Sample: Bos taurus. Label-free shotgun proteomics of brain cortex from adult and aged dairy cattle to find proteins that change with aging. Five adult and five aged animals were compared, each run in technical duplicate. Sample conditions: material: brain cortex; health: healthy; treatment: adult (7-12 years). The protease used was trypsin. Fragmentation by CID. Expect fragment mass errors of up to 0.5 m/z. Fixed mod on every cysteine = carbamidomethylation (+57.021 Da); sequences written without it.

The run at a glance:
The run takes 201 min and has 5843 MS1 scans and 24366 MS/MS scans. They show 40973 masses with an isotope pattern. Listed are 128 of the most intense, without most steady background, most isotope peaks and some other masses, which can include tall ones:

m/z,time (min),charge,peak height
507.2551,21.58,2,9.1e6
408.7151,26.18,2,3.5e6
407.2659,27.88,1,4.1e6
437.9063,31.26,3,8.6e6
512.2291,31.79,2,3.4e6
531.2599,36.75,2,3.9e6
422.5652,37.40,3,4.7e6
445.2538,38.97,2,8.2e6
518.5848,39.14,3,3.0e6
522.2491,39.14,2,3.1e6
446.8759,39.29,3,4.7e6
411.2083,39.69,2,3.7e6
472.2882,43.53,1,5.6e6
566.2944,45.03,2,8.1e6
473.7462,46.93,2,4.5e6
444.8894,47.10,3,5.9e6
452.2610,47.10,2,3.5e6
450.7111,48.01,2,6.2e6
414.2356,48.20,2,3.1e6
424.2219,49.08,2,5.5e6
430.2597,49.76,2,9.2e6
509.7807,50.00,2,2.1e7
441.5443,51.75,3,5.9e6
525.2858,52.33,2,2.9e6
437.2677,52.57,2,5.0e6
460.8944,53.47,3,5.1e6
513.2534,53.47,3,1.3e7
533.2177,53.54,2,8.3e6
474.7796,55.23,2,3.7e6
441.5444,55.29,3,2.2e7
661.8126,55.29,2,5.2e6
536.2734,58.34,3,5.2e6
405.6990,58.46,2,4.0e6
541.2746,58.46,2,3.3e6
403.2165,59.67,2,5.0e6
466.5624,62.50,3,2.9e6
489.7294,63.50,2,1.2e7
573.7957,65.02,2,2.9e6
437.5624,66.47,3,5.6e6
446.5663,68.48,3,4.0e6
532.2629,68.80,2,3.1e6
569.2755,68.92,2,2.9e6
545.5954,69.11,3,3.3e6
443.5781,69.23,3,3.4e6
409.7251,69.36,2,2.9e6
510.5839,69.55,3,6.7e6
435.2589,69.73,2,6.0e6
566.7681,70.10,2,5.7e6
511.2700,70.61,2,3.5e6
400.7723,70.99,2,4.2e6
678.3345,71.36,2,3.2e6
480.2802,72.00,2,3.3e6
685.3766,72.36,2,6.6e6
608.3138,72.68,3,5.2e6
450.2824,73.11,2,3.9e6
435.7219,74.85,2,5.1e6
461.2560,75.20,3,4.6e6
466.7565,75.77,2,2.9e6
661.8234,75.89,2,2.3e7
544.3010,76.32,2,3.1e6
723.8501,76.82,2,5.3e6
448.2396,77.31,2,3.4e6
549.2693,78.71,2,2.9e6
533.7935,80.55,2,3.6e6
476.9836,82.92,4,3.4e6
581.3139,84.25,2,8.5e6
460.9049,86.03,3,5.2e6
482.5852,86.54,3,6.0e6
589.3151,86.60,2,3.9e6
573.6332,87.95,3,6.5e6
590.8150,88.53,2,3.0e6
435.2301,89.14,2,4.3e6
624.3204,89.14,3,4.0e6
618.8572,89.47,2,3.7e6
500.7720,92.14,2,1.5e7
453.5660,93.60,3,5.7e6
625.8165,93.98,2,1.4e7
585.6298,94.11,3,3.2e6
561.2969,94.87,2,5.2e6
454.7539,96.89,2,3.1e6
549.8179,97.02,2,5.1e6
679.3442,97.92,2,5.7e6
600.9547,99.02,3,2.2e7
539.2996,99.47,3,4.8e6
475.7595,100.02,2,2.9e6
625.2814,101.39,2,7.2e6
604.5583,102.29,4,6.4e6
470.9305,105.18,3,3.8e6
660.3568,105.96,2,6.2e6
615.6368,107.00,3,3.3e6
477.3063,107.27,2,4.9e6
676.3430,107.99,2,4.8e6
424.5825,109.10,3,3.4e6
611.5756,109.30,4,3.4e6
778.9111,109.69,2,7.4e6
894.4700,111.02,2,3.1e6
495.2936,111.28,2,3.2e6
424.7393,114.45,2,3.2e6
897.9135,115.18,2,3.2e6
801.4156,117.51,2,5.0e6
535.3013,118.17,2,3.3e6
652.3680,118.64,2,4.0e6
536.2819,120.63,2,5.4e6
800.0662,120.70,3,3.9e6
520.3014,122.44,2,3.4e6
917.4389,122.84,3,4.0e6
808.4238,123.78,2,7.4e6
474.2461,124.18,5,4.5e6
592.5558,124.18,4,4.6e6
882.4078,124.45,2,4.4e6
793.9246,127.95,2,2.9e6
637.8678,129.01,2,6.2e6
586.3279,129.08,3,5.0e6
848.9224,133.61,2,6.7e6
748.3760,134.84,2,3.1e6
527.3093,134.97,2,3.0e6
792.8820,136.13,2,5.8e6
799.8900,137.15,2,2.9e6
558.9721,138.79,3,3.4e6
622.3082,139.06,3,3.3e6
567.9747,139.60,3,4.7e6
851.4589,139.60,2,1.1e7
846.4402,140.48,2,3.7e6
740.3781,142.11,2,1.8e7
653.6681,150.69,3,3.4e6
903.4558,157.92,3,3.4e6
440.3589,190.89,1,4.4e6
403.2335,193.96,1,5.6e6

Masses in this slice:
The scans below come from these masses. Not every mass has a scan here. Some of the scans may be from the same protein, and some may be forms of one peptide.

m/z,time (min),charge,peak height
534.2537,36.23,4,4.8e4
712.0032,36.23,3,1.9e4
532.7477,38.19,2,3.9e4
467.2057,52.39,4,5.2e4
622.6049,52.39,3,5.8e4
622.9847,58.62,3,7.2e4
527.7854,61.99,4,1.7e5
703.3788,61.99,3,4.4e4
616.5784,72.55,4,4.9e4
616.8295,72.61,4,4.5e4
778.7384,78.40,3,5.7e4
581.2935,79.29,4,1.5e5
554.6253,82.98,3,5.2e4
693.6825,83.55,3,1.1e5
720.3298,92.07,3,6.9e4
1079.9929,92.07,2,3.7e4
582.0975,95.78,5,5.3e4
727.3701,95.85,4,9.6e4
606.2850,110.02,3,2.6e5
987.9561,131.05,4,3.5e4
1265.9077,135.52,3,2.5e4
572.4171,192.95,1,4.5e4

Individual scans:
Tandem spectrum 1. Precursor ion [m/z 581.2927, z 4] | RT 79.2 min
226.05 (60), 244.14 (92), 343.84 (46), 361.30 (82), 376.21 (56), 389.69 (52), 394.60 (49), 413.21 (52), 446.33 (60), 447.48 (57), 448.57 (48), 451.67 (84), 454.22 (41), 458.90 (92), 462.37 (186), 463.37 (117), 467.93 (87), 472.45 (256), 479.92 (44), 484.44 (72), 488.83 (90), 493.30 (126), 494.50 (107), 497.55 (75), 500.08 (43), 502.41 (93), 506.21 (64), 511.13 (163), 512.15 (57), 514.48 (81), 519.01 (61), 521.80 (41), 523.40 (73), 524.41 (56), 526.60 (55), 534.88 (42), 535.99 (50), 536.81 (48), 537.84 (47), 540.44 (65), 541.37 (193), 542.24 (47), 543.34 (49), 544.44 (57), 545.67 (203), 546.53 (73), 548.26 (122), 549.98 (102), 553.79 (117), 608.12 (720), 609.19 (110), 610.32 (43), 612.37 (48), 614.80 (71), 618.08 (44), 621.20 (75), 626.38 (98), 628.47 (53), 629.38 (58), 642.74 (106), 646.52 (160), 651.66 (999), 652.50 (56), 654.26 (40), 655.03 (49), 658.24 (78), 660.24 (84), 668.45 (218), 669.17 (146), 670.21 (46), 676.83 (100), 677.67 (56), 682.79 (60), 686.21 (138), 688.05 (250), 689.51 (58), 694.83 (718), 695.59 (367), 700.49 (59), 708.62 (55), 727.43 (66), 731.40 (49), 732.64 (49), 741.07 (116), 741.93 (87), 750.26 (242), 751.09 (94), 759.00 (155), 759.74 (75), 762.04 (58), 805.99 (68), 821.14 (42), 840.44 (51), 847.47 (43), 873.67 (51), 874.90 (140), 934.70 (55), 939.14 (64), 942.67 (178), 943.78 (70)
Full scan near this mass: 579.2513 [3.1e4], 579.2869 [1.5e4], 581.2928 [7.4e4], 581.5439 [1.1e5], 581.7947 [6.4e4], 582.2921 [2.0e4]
Candidates, best first:
* DKTTLSCQSSGSKPAAQLTWR (confidence 0.99)
From: Cell adhesion molecule 3 (CADM3, A0A3Q1M7P7)
Matched peaks:
* 244.14 = b2
* 361.30 = y2
* 446.33 = b4
* 462.37 = y3
* 467.93 = b8^2
* 541.37 = b5-18
* 542.24 = b5-18 13C
* 608.12 = y11^2
* 646.52 = b6
* 651.66 = y12^2
* 660.24 = y18^3
* 694.83 = y13^2
* 759.00 = y14^2
* 874.90 = b17^2
* 942.67 = y8
* 943.78 = y8 13C

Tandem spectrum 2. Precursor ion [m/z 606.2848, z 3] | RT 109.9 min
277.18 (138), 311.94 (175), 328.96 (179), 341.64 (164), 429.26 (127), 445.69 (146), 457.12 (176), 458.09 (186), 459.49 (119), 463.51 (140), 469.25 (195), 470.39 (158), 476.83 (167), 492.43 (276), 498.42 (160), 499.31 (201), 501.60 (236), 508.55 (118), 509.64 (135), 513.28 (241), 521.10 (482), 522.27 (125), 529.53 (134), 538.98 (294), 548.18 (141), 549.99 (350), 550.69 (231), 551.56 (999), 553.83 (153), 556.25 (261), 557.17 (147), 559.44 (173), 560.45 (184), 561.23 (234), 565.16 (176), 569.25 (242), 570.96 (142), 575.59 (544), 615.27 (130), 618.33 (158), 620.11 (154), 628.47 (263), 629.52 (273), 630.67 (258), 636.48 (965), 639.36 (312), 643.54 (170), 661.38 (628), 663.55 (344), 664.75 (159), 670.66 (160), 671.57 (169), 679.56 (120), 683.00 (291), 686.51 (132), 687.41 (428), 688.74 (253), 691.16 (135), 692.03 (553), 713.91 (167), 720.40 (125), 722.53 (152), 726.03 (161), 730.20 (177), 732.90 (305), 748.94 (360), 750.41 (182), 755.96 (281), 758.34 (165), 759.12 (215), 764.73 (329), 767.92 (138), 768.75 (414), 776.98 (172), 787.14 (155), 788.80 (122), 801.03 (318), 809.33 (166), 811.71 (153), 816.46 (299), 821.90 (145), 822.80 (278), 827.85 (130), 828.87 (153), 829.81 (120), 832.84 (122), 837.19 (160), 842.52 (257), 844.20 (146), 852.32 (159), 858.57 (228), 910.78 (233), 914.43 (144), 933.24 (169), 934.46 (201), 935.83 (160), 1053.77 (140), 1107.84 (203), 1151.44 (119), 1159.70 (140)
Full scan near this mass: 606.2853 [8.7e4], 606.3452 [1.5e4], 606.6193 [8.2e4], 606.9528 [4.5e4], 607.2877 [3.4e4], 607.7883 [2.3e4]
Candidates, best first: no confident match

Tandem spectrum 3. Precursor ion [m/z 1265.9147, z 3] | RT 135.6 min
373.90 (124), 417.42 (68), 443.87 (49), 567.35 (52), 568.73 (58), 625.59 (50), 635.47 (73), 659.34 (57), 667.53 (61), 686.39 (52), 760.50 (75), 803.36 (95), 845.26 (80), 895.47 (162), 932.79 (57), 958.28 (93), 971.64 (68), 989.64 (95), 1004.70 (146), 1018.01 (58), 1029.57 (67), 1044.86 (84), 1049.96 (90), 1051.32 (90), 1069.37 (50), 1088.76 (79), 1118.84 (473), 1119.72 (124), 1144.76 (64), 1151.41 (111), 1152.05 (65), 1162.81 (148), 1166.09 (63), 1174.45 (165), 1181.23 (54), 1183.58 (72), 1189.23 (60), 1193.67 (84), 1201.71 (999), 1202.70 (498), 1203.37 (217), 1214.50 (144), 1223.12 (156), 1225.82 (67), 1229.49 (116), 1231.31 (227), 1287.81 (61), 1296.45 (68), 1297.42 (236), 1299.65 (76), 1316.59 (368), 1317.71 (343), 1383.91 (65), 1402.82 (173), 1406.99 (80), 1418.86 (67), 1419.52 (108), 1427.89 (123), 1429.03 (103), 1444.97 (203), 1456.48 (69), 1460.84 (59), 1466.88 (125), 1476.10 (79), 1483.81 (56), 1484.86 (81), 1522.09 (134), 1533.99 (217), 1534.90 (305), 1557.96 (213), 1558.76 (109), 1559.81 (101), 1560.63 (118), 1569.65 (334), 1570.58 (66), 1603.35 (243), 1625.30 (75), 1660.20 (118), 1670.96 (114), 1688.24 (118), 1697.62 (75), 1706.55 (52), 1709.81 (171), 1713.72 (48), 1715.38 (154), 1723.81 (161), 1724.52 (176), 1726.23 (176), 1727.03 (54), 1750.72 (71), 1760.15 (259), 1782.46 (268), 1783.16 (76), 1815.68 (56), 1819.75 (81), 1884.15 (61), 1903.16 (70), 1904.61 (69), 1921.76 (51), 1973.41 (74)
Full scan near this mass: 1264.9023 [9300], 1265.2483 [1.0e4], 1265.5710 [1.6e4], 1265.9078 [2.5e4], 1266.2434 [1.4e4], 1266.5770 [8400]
Candidates, best first:
* MVLGGAQADDAGTYHCTATEWIQDPDGSWAQIAEK with an M+3 precursor (confidence 0.55)
* MVLGGAQADDAGTYHCTATEWIQ[Deamidated]DPDGSWAQIAEK with an M+2 precursor (confidence 0.35)
From: Immunoglobulin superfamily member 8 (IGSF8, F1MTR4)
Matched peaks (first sequence):
* 932.79 = y8
* 971.64 = y9-18
* 989.64 = y9
* 1029.57 = b11
* 1118.84 = b21^2
* 1201.71 = y11
* 1202.70 = y11 13C
* 1287.81 = b24-18^2
* 1299.65 = y12-17
* 1316.59 = y12
* 1317.71 = y12 13C
* 1402.82 = b26^2
* 1444.97 = y13
* 1476.10 = y26^2
* 1557.96 = y14
* 1603.35 = b30^2
* 1723.81 = b32^2
* 1819.75 = b18

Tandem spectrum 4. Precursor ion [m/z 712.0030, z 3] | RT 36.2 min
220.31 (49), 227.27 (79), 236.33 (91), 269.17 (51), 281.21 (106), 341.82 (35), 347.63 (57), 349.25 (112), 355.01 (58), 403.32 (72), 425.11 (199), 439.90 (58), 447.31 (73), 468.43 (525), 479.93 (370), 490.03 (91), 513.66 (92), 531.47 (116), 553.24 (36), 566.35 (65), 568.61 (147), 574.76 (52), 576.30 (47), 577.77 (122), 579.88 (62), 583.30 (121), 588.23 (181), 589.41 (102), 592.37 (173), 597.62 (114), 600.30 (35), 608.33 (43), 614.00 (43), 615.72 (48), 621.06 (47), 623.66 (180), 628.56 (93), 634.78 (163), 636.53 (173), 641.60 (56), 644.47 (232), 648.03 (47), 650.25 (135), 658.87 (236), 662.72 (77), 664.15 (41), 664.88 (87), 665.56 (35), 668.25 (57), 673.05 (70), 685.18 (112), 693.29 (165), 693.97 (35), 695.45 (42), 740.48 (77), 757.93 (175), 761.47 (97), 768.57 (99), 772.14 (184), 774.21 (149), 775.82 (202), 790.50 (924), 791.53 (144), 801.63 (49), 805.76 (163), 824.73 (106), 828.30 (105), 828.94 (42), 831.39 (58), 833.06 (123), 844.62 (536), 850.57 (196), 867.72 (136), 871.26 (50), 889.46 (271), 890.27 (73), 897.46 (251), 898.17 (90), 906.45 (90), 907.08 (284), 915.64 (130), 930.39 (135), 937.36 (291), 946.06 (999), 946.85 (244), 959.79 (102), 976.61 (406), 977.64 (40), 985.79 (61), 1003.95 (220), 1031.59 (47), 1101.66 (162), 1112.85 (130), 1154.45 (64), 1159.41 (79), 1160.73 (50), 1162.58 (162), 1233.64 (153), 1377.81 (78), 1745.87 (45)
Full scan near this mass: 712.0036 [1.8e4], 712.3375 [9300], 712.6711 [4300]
Candidates, best first:
* KDPEDTASKGESVSDGQAGQK (confidence 0.99)
From: Brain enriched myelin associated protein 1 (BCAS1, F6QP30)
Matched peaks:
* 227.27 = b2-17
* 403.32 = y4
* 479.93 = y10-18^2
* 531.47 = y5
* 553.24 = y11^2
* 579.88 = b11^2
* 588.23 = y6
* 623.66 = b12^2
* 673.05 = b13^2
* 740.48 = b7-17
* 774.21 = b15^2
* 775.82 = y16^2
* 790.50 = y8
* 791.53 = y8 13C
* 833.06 = y17^2
* 844.62 = b8
* 889.46 = y9
* 890.27 = y9 13C
* 897.46 = y18^2
* 930.39 = b19^2
* 946.06 = y19^2
* 976.61 = y10
* 977.64 = y10 13C
* 1162.58 = y12
* 1377.81 = y14

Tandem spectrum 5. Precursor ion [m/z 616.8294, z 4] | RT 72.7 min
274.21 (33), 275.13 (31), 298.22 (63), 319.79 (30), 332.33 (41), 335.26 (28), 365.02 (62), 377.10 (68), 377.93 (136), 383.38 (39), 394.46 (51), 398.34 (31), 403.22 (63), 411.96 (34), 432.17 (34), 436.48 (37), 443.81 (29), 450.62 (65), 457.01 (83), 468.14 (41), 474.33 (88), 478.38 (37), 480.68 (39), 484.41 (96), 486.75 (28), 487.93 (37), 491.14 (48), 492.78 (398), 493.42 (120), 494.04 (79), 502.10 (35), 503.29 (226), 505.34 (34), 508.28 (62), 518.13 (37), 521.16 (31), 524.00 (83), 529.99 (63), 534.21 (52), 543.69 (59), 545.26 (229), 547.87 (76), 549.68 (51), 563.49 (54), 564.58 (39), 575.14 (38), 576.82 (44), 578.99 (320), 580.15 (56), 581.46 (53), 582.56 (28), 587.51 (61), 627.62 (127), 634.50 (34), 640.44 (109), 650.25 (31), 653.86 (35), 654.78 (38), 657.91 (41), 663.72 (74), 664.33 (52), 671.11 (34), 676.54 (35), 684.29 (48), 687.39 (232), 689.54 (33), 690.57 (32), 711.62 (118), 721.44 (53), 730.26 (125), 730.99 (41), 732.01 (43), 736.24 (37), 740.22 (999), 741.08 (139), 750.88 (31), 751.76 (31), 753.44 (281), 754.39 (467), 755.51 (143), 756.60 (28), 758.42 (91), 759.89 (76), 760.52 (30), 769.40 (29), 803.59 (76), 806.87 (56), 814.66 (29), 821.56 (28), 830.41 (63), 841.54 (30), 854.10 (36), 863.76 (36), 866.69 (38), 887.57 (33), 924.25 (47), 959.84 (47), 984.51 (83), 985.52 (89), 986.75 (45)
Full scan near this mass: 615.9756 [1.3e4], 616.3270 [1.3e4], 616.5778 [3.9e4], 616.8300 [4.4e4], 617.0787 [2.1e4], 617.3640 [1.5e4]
Candidates, best first:
* KTSDPTEKVVAPPQPEAAAAAAGQK with an M+2 precursor (confidence 0.95)
From: Brain enriched myelin associated protein 1 (BCAS1, F6QP30)
Matched peaks:
* 403.22 = y4
* 432.17 = b4
* 474.33 = y5
* 492.78 = y11^2
* 545.26 = y6
* 578.99 = b11^2
* 627.62 = b12^2
* 687.39 = y8
* 740.22 = b14^2
* 758.42 = y9
* 984.51 = y11

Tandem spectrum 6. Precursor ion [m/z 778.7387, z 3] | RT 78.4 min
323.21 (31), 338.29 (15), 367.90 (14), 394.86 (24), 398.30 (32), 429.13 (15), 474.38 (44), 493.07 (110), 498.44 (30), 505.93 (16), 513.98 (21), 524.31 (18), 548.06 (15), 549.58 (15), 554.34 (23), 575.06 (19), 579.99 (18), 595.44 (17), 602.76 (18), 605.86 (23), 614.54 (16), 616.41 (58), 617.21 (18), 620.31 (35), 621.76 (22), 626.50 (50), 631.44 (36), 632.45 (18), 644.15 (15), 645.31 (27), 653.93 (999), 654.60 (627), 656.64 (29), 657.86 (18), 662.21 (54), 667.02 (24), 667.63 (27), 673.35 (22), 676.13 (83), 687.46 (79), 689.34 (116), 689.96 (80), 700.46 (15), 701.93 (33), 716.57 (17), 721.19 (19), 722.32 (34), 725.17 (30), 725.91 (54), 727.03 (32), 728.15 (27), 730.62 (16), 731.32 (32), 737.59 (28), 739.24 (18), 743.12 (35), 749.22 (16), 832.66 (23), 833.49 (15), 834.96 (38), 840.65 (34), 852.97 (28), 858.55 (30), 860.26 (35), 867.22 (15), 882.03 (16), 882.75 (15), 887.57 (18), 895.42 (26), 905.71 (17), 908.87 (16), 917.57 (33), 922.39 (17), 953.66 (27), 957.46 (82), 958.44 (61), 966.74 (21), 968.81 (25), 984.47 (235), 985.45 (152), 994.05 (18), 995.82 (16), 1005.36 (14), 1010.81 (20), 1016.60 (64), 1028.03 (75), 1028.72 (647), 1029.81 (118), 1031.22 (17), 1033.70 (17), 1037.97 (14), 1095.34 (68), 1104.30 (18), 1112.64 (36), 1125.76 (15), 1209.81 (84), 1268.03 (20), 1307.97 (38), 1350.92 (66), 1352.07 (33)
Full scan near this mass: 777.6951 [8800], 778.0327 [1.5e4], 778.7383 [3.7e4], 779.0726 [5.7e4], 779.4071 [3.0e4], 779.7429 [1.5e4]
Candidates, best first:
* TSDPTEKVVAPPQPEAAAAAAGQK (confidence 0.99)
From: Brain enriched myelin associated protein 1 (BCAS1, F6QP30)
Matched peaks:
* 474.38 = y5
* 493.07 = y11^2
* 616.41 = y7
* 631.44 = b6
* 632.45 = b6 13C
* 653.93 = y14^2
* 676.13 = b13^2
* 687.46 = y8
* 689.34 = y15^2
* 858.55 = b8
* 957.46 = b9 or b20-18^2
* 984.47 = y11
* 985.45 = y11 13C
* 1028.72 = b10
* 1029.81 = b10 13C
* 1112.64 = y12
* 1209.81 = y13
* 1350.92 = b13
* 1352.07 = b13 13C

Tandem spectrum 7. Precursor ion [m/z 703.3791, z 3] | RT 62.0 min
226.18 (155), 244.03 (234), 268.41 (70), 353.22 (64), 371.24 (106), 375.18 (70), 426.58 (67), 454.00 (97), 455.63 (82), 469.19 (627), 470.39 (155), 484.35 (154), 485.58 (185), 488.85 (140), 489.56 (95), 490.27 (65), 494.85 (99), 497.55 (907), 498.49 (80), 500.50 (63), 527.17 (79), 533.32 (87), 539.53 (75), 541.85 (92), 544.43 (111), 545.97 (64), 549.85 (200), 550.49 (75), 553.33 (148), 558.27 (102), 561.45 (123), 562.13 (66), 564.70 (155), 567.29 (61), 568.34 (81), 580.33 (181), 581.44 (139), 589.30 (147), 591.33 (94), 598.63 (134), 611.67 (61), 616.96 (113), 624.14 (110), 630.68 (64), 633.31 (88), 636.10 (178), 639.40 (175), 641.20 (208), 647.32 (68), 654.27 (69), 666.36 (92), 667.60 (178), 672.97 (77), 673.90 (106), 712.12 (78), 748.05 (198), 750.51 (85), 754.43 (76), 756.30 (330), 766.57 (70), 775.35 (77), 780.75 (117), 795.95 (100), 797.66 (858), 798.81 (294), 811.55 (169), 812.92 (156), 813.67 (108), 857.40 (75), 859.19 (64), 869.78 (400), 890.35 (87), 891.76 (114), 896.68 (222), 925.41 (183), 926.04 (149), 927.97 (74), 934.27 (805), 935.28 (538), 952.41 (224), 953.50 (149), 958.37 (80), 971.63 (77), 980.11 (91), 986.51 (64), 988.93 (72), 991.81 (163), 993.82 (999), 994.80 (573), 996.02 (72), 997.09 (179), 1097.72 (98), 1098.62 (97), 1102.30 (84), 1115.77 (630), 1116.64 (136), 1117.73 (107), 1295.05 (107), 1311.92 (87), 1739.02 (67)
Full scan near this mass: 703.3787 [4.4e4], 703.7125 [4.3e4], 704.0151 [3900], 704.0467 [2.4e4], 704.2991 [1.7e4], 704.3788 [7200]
Candidates, best first:
* IKELNNNCEPVVTQPKPK (confidence 0.99)
From: Heat shock protein 105 kDa (HSPH1, Q0IIM3)
Matched peaks:
* 226.18 = y2-18
* 353.22 = b3-18
* 371.24 = b3
* 375.18 = y10^3
* 469.19 = y4
* 470.39 = y4 13C
* 484.35 = b4
* 497.55 = y9^2
* 558.27 = b9^2
* 562.13 = y10^2
* 756.30 = y13^2
* 797.66 = y7
* 798.81 = y7 13C
* 811.55 = b14-18^2
* 812.92 = y14^2
* 869.78 = y15^2
* 896.68 = y8
* 934.27 = y16^2
* 986.51 = b8
* 993.82 = y9
* 994.80 = y9 13C
* 1115.77 = b9
* 1116.64 = b9 13C
* 1311.92 = b11

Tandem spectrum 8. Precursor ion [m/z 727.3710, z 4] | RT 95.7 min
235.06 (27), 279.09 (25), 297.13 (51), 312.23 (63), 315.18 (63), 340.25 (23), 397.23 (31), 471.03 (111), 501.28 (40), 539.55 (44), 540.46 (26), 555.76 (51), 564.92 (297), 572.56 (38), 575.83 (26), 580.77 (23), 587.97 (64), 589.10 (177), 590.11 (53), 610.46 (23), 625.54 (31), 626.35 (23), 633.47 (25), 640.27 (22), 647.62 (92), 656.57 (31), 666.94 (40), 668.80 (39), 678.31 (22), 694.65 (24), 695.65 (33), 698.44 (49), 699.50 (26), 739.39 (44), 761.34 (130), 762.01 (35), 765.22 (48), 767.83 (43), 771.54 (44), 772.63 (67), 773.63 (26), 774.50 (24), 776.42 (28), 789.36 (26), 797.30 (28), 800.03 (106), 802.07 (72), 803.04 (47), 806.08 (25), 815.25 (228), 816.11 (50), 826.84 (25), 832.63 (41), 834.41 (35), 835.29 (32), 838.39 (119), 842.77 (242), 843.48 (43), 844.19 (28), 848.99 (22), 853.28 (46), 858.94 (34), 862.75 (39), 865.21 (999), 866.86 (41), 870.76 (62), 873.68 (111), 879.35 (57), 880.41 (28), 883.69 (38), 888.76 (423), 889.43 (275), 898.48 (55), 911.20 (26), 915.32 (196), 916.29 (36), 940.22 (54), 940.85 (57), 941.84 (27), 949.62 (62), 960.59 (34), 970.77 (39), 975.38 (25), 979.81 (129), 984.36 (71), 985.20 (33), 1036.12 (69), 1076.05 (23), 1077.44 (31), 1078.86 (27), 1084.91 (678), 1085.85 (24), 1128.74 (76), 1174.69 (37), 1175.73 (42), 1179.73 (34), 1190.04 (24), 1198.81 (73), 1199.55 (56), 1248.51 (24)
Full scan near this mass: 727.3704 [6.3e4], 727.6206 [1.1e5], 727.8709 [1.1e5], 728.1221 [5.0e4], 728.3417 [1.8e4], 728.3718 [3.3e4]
Candidates, best first:
* DKAPVDLPLEAESTEHPHPAAEAPGLSK (confidence 0.99)
From: Brain enriched myelin associated protein 1 (BCAS1, F6QP30)
Matched peaks:
* 315.18 = b3
* 471.03 = y10^2
* 501.28 = y5
* 739.39 = b7
* 761.34 = y22^3
* 815.25 = y16^2
* 843.48 = y9
* 865.21 = y25^3
* 888.76 = y26^3
* 915.32 = y18^2 or b17^2
* 949.62 = b9
* 979.81 = y19^2
* 1084.91 = y21^2
* 1174.69 = y12

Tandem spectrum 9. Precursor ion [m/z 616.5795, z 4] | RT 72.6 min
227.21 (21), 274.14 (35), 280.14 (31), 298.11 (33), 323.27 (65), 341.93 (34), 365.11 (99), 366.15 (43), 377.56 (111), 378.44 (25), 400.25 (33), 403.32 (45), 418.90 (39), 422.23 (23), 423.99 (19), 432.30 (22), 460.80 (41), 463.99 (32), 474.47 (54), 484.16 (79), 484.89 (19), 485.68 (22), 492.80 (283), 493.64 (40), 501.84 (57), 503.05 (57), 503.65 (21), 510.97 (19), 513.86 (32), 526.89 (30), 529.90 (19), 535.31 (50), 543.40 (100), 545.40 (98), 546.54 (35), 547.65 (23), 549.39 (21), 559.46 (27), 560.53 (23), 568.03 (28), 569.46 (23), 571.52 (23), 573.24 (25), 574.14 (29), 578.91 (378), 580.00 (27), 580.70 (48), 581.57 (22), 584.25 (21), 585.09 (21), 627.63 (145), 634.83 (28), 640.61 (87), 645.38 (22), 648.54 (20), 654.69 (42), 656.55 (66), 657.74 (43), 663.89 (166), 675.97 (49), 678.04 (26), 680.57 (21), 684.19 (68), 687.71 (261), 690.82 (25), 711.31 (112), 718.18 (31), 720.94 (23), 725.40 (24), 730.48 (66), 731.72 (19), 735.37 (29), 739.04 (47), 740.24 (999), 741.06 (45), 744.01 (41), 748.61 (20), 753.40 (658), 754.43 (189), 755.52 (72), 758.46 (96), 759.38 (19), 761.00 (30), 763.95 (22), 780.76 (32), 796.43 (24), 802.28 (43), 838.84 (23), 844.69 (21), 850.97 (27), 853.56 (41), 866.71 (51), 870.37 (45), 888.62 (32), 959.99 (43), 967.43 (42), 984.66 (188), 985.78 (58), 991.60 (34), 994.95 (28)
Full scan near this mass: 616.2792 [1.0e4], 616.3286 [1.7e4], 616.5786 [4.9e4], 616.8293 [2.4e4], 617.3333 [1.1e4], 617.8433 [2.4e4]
Candidates, best first:
* KTSDPTEKVVAPPQPEAAAAAAGQK with an M+1 precursor (confidence 0.95)
* KTSDPTEKVVAPPQ[Deamidated]PEAAAAAAGQK (confidence 0.05)
From: Brain enriched myelin associated protein 1 (BCAS1, F6QP30)
Matched peaks (first sequence):
* 403.32 = y4
* 432.30 = b4
* 474.47 = y5
* 492.80 = y11^2
* 543.40 = b10^2
* 545.40 = y6
* 546.54 = y6 13C
* 578.91 = b11^2
* 627.63 = b12^2
* 663.89 = b20^3
* 687.71 = b21^3 or y8
* 711.31 = b22^3
* 740.24 = b14^2
* 758.46 = y9
* 984.66 = y11
* 985.78 = y11 13C

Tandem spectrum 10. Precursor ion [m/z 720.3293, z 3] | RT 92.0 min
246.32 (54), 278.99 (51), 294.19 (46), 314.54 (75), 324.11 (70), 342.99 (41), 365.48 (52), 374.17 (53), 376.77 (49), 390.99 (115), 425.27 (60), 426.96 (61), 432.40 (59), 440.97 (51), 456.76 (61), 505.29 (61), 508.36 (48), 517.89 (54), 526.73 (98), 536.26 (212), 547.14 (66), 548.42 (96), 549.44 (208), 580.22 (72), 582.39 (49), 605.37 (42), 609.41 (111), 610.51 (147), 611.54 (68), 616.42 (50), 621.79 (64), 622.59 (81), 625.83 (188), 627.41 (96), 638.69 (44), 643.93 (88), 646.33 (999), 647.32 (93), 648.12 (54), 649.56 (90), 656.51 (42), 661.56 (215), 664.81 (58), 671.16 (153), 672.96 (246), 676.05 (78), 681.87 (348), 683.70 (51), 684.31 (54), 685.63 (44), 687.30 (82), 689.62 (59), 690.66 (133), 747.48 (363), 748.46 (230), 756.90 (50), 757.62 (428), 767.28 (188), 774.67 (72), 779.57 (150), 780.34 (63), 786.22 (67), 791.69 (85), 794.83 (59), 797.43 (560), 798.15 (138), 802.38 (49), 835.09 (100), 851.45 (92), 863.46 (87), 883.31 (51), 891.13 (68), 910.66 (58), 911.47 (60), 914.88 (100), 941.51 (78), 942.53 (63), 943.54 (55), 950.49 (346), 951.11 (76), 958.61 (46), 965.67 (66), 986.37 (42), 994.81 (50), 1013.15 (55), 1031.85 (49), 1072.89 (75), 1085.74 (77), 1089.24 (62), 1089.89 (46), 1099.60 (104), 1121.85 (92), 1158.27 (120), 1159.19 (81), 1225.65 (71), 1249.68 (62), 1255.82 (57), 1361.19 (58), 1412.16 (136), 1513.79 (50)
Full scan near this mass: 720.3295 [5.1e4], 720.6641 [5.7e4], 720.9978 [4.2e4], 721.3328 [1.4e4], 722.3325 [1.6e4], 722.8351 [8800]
Candidates, best first:
* LQAQDAGIYECYTPSTDAR (confidence 0.99)
From: Immunoglobulin superfamily member 8 (IGSF8, F1MTR4)
Matched peaks:
* 246.32 = y2
* 526.73 = y9-18^2
* 549.44 = y5
* 609.41 = b6-18
* 627.41 = b6
* 646.33 = y6
* 647.32 = y6 13C
* 672.96 = y11-18^2
* 681.87 = y11^2
* 684.31 = b7
* 747.48 = y7
* 748.46 = y7 13C
* 757.62 = b13^2
* 767.28 = y13^2
* 797.43 = b8
* 802.38 = y14^2
* 914.88 = y16-18^2
* 950.49 = y17-18^2
* 1249.68 = b11
* 1513.79 = b13

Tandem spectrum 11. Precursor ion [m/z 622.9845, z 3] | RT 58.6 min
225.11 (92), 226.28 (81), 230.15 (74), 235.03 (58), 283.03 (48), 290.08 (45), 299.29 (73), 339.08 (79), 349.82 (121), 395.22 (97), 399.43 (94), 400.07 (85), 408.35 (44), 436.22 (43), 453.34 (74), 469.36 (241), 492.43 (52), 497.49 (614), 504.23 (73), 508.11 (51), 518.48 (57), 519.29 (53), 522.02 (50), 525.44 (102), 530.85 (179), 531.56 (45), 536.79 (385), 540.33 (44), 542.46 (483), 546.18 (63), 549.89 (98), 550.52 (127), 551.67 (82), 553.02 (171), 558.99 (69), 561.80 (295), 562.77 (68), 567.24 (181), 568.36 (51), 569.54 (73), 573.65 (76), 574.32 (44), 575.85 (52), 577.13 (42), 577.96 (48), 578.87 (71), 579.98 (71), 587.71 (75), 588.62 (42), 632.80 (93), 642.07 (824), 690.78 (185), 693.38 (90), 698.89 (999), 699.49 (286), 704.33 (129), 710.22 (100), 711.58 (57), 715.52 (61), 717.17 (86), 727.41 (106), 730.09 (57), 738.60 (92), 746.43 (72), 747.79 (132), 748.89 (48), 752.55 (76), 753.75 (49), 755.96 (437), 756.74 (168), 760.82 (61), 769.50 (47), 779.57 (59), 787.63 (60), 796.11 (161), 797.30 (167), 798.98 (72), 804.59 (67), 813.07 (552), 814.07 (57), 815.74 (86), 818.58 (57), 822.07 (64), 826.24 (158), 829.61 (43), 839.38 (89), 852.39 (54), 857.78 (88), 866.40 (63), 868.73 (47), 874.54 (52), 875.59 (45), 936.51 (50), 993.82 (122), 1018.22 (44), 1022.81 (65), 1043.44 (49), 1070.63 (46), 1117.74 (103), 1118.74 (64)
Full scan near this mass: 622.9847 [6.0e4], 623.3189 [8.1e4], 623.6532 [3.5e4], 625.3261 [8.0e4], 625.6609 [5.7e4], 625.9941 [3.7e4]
Relative to scan 7, the neutral mass is about 241.18 Da lighter. Recurring here: that scan's y4, y9, y9^2, y10^2, y13^2 and y14^2. Shifted by that mass: scan 7's b9 to 874.54 (b7 here), b11 to 1070.63 (b9 here).
Candidates, best first:
* ELNNNCEPVVTQPKPK (confidence 0.99)
From: Heat shock protein 105 kDa (HSPH1, Q0IIM3)
Matched peaks:
* 349.82 = y6^2
* 399.43 = y7^2
* 453.34 = b4-18
* 469.36 = y4
* 497.49 = y9^2
* 542.46 = y14^3
* 553.02 = y10-18^2
* 561.80 = y10^2
* 642.07 = y11^2
* 698.89 = y12^2
* 727.41 = b6-18
* 755.96 = y13^2
* 779.57 = y7-18
* 813.07 = y14^2
* 874.54 = b7
* 993.82 = y9
* 1070.63 = b9

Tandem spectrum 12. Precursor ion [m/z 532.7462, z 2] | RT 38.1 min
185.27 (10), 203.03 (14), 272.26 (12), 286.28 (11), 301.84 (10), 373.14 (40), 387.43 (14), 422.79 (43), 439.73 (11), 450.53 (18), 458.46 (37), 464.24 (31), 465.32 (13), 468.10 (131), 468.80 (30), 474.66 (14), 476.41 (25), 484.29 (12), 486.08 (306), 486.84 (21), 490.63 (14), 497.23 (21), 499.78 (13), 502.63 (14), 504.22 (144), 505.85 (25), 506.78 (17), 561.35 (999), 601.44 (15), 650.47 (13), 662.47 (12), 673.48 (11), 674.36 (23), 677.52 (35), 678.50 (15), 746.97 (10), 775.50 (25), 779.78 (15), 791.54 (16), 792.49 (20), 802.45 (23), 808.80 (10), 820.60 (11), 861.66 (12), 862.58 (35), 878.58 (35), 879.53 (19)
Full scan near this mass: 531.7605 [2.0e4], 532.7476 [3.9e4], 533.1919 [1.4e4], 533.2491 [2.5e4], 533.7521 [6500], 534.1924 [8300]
Candidates, best first:
* SDSDSSTLPR (confidence 0.85)
* other (confidence 0.15)
From: WWC family member 3 (WWC3, A0AAA9THC7)
Matched peaks:
* 422.79 = y8-18^2
* 464.24 = a5
* 486.08 = y4
* 561.35 = b6-18
* 862.58 = y8

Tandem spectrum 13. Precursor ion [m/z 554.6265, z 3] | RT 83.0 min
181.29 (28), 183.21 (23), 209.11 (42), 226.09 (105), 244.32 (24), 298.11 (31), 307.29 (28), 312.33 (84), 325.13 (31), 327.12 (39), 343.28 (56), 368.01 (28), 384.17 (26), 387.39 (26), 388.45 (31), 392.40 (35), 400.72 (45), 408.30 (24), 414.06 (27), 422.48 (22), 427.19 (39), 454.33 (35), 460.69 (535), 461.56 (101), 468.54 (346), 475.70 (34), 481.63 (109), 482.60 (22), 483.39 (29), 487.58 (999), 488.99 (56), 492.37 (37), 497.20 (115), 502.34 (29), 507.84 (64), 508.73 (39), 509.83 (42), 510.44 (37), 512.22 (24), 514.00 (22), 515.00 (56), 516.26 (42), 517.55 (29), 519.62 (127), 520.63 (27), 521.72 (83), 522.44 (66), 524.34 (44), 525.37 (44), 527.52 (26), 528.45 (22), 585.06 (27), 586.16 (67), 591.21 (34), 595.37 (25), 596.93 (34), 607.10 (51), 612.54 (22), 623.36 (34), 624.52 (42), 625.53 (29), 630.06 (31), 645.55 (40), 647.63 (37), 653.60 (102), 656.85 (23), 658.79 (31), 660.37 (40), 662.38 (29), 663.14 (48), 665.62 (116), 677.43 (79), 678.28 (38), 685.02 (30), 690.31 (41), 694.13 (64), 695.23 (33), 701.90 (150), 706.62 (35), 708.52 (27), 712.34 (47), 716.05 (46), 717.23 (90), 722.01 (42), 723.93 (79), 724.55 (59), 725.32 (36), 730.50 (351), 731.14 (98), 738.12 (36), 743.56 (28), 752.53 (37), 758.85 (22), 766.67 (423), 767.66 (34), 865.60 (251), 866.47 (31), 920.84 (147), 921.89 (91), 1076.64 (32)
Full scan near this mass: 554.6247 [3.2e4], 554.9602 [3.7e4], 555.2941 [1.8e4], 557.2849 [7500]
Candidates, best first:
* TTGPGGDGVPAEVHIVR (confidence 0.99)
From: Contactin-2 (CNTN2, E1BPC9)
Matched peaks:
* 312.33 = y5^2
* 387.39 = y3
* 460.69 = y8^2
* 468.54 = y14^3
* 487.58 = y15^3
* 524.34 = y4
* 586.16 = b7
* 623.36 = y5
* 653.60 = y13^2
* 701.90 = y14^2
* 730.50 = y15^2
* 752.53 = y6
* 1076.64 = y10

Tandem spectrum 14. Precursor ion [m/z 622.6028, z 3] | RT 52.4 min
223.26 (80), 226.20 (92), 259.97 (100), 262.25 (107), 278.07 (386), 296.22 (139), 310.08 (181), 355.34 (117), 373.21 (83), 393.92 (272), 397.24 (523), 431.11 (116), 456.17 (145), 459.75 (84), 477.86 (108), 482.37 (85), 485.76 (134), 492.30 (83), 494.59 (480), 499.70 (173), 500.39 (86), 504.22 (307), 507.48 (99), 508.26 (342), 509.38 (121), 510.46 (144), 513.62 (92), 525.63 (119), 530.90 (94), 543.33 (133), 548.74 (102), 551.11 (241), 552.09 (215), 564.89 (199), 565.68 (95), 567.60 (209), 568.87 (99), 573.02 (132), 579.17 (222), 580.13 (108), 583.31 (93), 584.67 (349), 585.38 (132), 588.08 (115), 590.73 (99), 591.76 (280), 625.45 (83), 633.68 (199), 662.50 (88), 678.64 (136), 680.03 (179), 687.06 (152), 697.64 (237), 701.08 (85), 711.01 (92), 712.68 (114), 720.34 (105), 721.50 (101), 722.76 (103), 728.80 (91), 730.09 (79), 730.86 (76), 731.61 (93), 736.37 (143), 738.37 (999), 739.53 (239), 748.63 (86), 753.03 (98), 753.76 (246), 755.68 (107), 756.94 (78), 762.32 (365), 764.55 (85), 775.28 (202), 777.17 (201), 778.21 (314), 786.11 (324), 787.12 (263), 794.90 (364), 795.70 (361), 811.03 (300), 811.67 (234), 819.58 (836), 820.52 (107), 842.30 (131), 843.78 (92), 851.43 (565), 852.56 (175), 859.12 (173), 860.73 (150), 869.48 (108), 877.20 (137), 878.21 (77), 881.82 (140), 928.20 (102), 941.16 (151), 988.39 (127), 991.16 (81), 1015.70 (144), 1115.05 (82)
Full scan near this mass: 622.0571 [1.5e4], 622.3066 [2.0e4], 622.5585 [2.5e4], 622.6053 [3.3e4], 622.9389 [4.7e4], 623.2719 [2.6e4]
Candidates, best first:
* NNDEKYNHIDESEMK (confidence 0.99)
From: Heat shock protein 105 kDa (HSPH1, Q0IIM3)
Matched peaks:
* 278.07 = y2
* 494.59 = y8^2 or y4
* 508.26 = b8^2
* 564.89 = b9^2
* 583.31 = b5-18
* 584.67 = y14^3
* 687.06 = b11^2
* 697.64 = y11^2
* 730.09 = b12^2
* 738.37 = y6
* 739.53 = y6 13C
* 762.32 = y12^2
* 786.11 = b13-18^2
* 794.90 = b13^2
* 819.58 = y13^2
* 851.43 = y7
* 852.56 = y7 13C
* 860.73 = b14^2
* 988.39 = y8

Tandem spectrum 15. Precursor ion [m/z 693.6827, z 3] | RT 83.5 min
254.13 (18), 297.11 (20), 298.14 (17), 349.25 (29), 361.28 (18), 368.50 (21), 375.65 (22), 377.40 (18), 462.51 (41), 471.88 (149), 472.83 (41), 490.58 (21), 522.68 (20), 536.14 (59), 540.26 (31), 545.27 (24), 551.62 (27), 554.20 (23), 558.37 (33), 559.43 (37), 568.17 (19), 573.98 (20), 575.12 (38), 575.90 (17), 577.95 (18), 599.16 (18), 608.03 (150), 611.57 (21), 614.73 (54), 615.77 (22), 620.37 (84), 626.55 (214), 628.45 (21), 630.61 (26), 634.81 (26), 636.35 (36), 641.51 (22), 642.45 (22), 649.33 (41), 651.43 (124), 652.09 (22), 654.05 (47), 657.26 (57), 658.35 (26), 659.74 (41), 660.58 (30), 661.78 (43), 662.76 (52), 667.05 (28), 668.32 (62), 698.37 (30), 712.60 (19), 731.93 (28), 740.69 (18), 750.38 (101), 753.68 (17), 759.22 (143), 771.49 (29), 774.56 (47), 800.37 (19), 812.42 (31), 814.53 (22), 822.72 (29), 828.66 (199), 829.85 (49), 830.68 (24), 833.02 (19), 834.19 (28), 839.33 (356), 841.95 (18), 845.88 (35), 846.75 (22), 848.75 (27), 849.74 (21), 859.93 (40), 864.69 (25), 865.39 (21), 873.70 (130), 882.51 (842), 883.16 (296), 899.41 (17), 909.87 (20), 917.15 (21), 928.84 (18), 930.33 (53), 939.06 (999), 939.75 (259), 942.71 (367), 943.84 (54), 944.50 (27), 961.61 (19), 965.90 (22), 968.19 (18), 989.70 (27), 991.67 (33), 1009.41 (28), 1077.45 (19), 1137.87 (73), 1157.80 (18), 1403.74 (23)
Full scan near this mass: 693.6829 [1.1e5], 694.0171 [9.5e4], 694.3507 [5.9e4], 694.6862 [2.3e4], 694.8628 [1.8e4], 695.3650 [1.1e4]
Relative to scan 1, the neutral mass is about 243.12 Da lighter. The peaks in common include that scan's y8, y11^2, y12^2 and y14^2.
Candidates, best first:
* TTLSCQSSGSKPAAQLTWR (confidence 0.99)
From: Cell adhesion molecule 3 (CADM3, A0A3Q1M7P7)
Matched peaks:
* 471.88 = y8^2
* 536.14 = y9^2
* 608.03 = y11^2
* 626.55 = y17^3
* 651.43 = y12^2
* 759.22 = y14^2
* 774.56 = y6
* 828.66 = y7-17
* 829.85 = y7-17 13C
* 839.33 = y15^2
* 865.39 = b8
* 873.70 = y16-18^2
* 882.51 = y16^2
* 939.06 = y17^2
* 942.71 = y8
* 943.84 = y8 13C
* 989.70 = y18^2
* 1137.87 = b11
* 1157.80 = y10

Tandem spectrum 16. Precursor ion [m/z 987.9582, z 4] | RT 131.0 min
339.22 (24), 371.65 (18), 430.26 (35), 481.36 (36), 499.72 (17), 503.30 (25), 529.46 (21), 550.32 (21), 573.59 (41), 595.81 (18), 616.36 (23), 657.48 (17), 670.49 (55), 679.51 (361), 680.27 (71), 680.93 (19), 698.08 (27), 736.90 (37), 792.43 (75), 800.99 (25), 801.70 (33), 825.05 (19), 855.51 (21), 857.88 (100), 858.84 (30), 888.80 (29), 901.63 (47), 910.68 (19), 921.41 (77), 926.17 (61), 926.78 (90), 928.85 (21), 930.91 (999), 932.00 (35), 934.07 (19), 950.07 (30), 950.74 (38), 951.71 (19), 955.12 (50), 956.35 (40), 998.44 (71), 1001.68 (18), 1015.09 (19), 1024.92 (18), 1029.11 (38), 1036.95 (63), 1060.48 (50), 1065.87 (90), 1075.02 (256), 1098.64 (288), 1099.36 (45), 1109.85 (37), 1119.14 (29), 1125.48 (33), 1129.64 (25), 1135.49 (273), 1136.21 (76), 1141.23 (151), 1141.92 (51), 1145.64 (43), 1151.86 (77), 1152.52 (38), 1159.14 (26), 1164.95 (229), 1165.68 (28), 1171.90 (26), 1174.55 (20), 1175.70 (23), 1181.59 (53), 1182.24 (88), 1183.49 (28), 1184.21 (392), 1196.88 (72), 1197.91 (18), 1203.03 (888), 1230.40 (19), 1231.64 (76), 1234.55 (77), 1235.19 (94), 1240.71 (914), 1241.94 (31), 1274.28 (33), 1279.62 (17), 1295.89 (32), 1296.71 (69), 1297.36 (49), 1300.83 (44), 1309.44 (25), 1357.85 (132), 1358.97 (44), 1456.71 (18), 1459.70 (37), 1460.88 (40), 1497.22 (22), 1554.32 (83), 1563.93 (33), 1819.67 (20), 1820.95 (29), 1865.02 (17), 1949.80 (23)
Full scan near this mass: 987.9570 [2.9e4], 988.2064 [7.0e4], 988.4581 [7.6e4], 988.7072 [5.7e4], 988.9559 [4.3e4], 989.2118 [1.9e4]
Candidates, best first:
* MVLGGAQADDAGTYHCTATEWIQDPDGSWAQIAEKR (confidence 0.99)
From: Immunoglobulin superfamily member 8 (IGSF8, F1MTR4)
Matched peaks:
* 503.30 = y4
* 529.46 = b6
* 616.36 = y5
* 679.51 = y12^2
* 736.90 = y13^2
* 800.99 = y14^2
* 857.88 = y15^2
* 1065.87 = y18^2
* 1098.64 = y29^3
* 1141.23 = y30^3
* 1145.64 = y10
* 1164.95 = y31^3
* 1203.03 = y33^3
* 1231.64 = y21^2
* 1240.71 = y34^3
* 1296.71 = b24^2
* 1357.85 = y12
* 1358.97 = y12 13C
* 1460.88 = y25^2
* 1819.67 = b18

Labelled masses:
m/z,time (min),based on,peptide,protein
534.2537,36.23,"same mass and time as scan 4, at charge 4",KDPEDTASKGESVSDGQAGQK,BCAS1
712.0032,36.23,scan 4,KDPEDTASKGESVSDGQAGQK,BCAS1
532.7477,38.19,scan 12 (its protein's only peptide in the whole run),SDSDSSTLPR,WWC3 (rests on one peptide)
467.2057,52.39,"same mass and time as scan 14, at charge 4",NNDEKYNHIDESEMK,HSPH1
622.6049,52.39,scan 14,NNDEKYNHIDESEMK,HSPH1
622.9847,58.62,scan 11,ELNNNCEPVVTQPKPK,HSPH1
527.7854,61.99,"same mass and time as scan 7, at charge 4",IKELNNNCEPVVTQPKPK,HSPH1
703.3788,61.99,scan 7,IKELNNNCEPVVTQPKPK,HSPH1
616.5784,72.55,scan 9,KTSDPTEKVVAPPQPEAAAAAAGQK with an M+1 precursor,BCAS1
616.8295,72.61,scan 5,KTSDPTEKVVAPPQPEAAAAAAGQK with an M+2 precursor,BCAS1
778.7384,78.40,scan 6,TSDPTEKVVAPPQPEAAAAAAGQK,BCAS1
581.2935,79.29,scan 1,DKTTLSCQSSGSKPAAQLTWR,CADM3
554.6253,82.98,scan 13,TTGPGGDGVPAEVHIVR,CNTN2
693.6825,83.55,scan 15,TTLSCQSSGSKPAAQLTWR,CADM3
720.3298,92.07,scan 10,LQAQDAGIYECYTPSTDAR,IGSF8
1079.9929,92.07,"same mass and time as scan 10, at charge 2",LQAQDAGIYECYTPSTDAR,IGSF8
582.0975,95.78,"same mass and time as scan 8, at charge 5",DKAPVDLPLEAESTEHPHPAAEAPGLSK,BCAS1
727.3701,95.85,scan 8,DKAPVDLPLEAESTEHPHPAAEAPGLSK,BCAS1
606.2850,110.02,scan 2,unknown,-
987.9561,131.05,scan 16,MVLGGAQADDAGTYHCTATEWIQDPDGSWAQIAEKR,IGSF8
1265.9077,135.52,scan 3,MVLGGAQADDAGTYHCTATEWIQDPDGSWAQIAEK with an M+3 precursor (uncertain),IGSF8
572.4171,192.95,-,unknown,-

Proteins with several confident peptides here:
- Scans 1 and 15: 2 peptides of Cell adhesion molecule 3 (CADM3, A0A3Q1M7P7). These scans cover residues 183-203 of its 435 residues.
- Scans 3, 10 and 16: 3 peptides of Immunoglobulin superfamily member 8 (IGSF8, F1MTR4). These scans cover residues 114-132 and 252-287 of its 610 residues.
- Scans 4, 5, 6, 8 and 9: 4 peptides of Brain enriched myelin associated protein 1 (BCAS1, F6QP30). These scans cover residues 205-232, 299-319 and 404-428 of its 518 residues.
- Scans 7, 11 and 14: 3 peptides of Heat shock protein 105 kDa (HSPH1, Q0IIM3). These scans cover residues 736-750 and 790-807 of its 859 residues.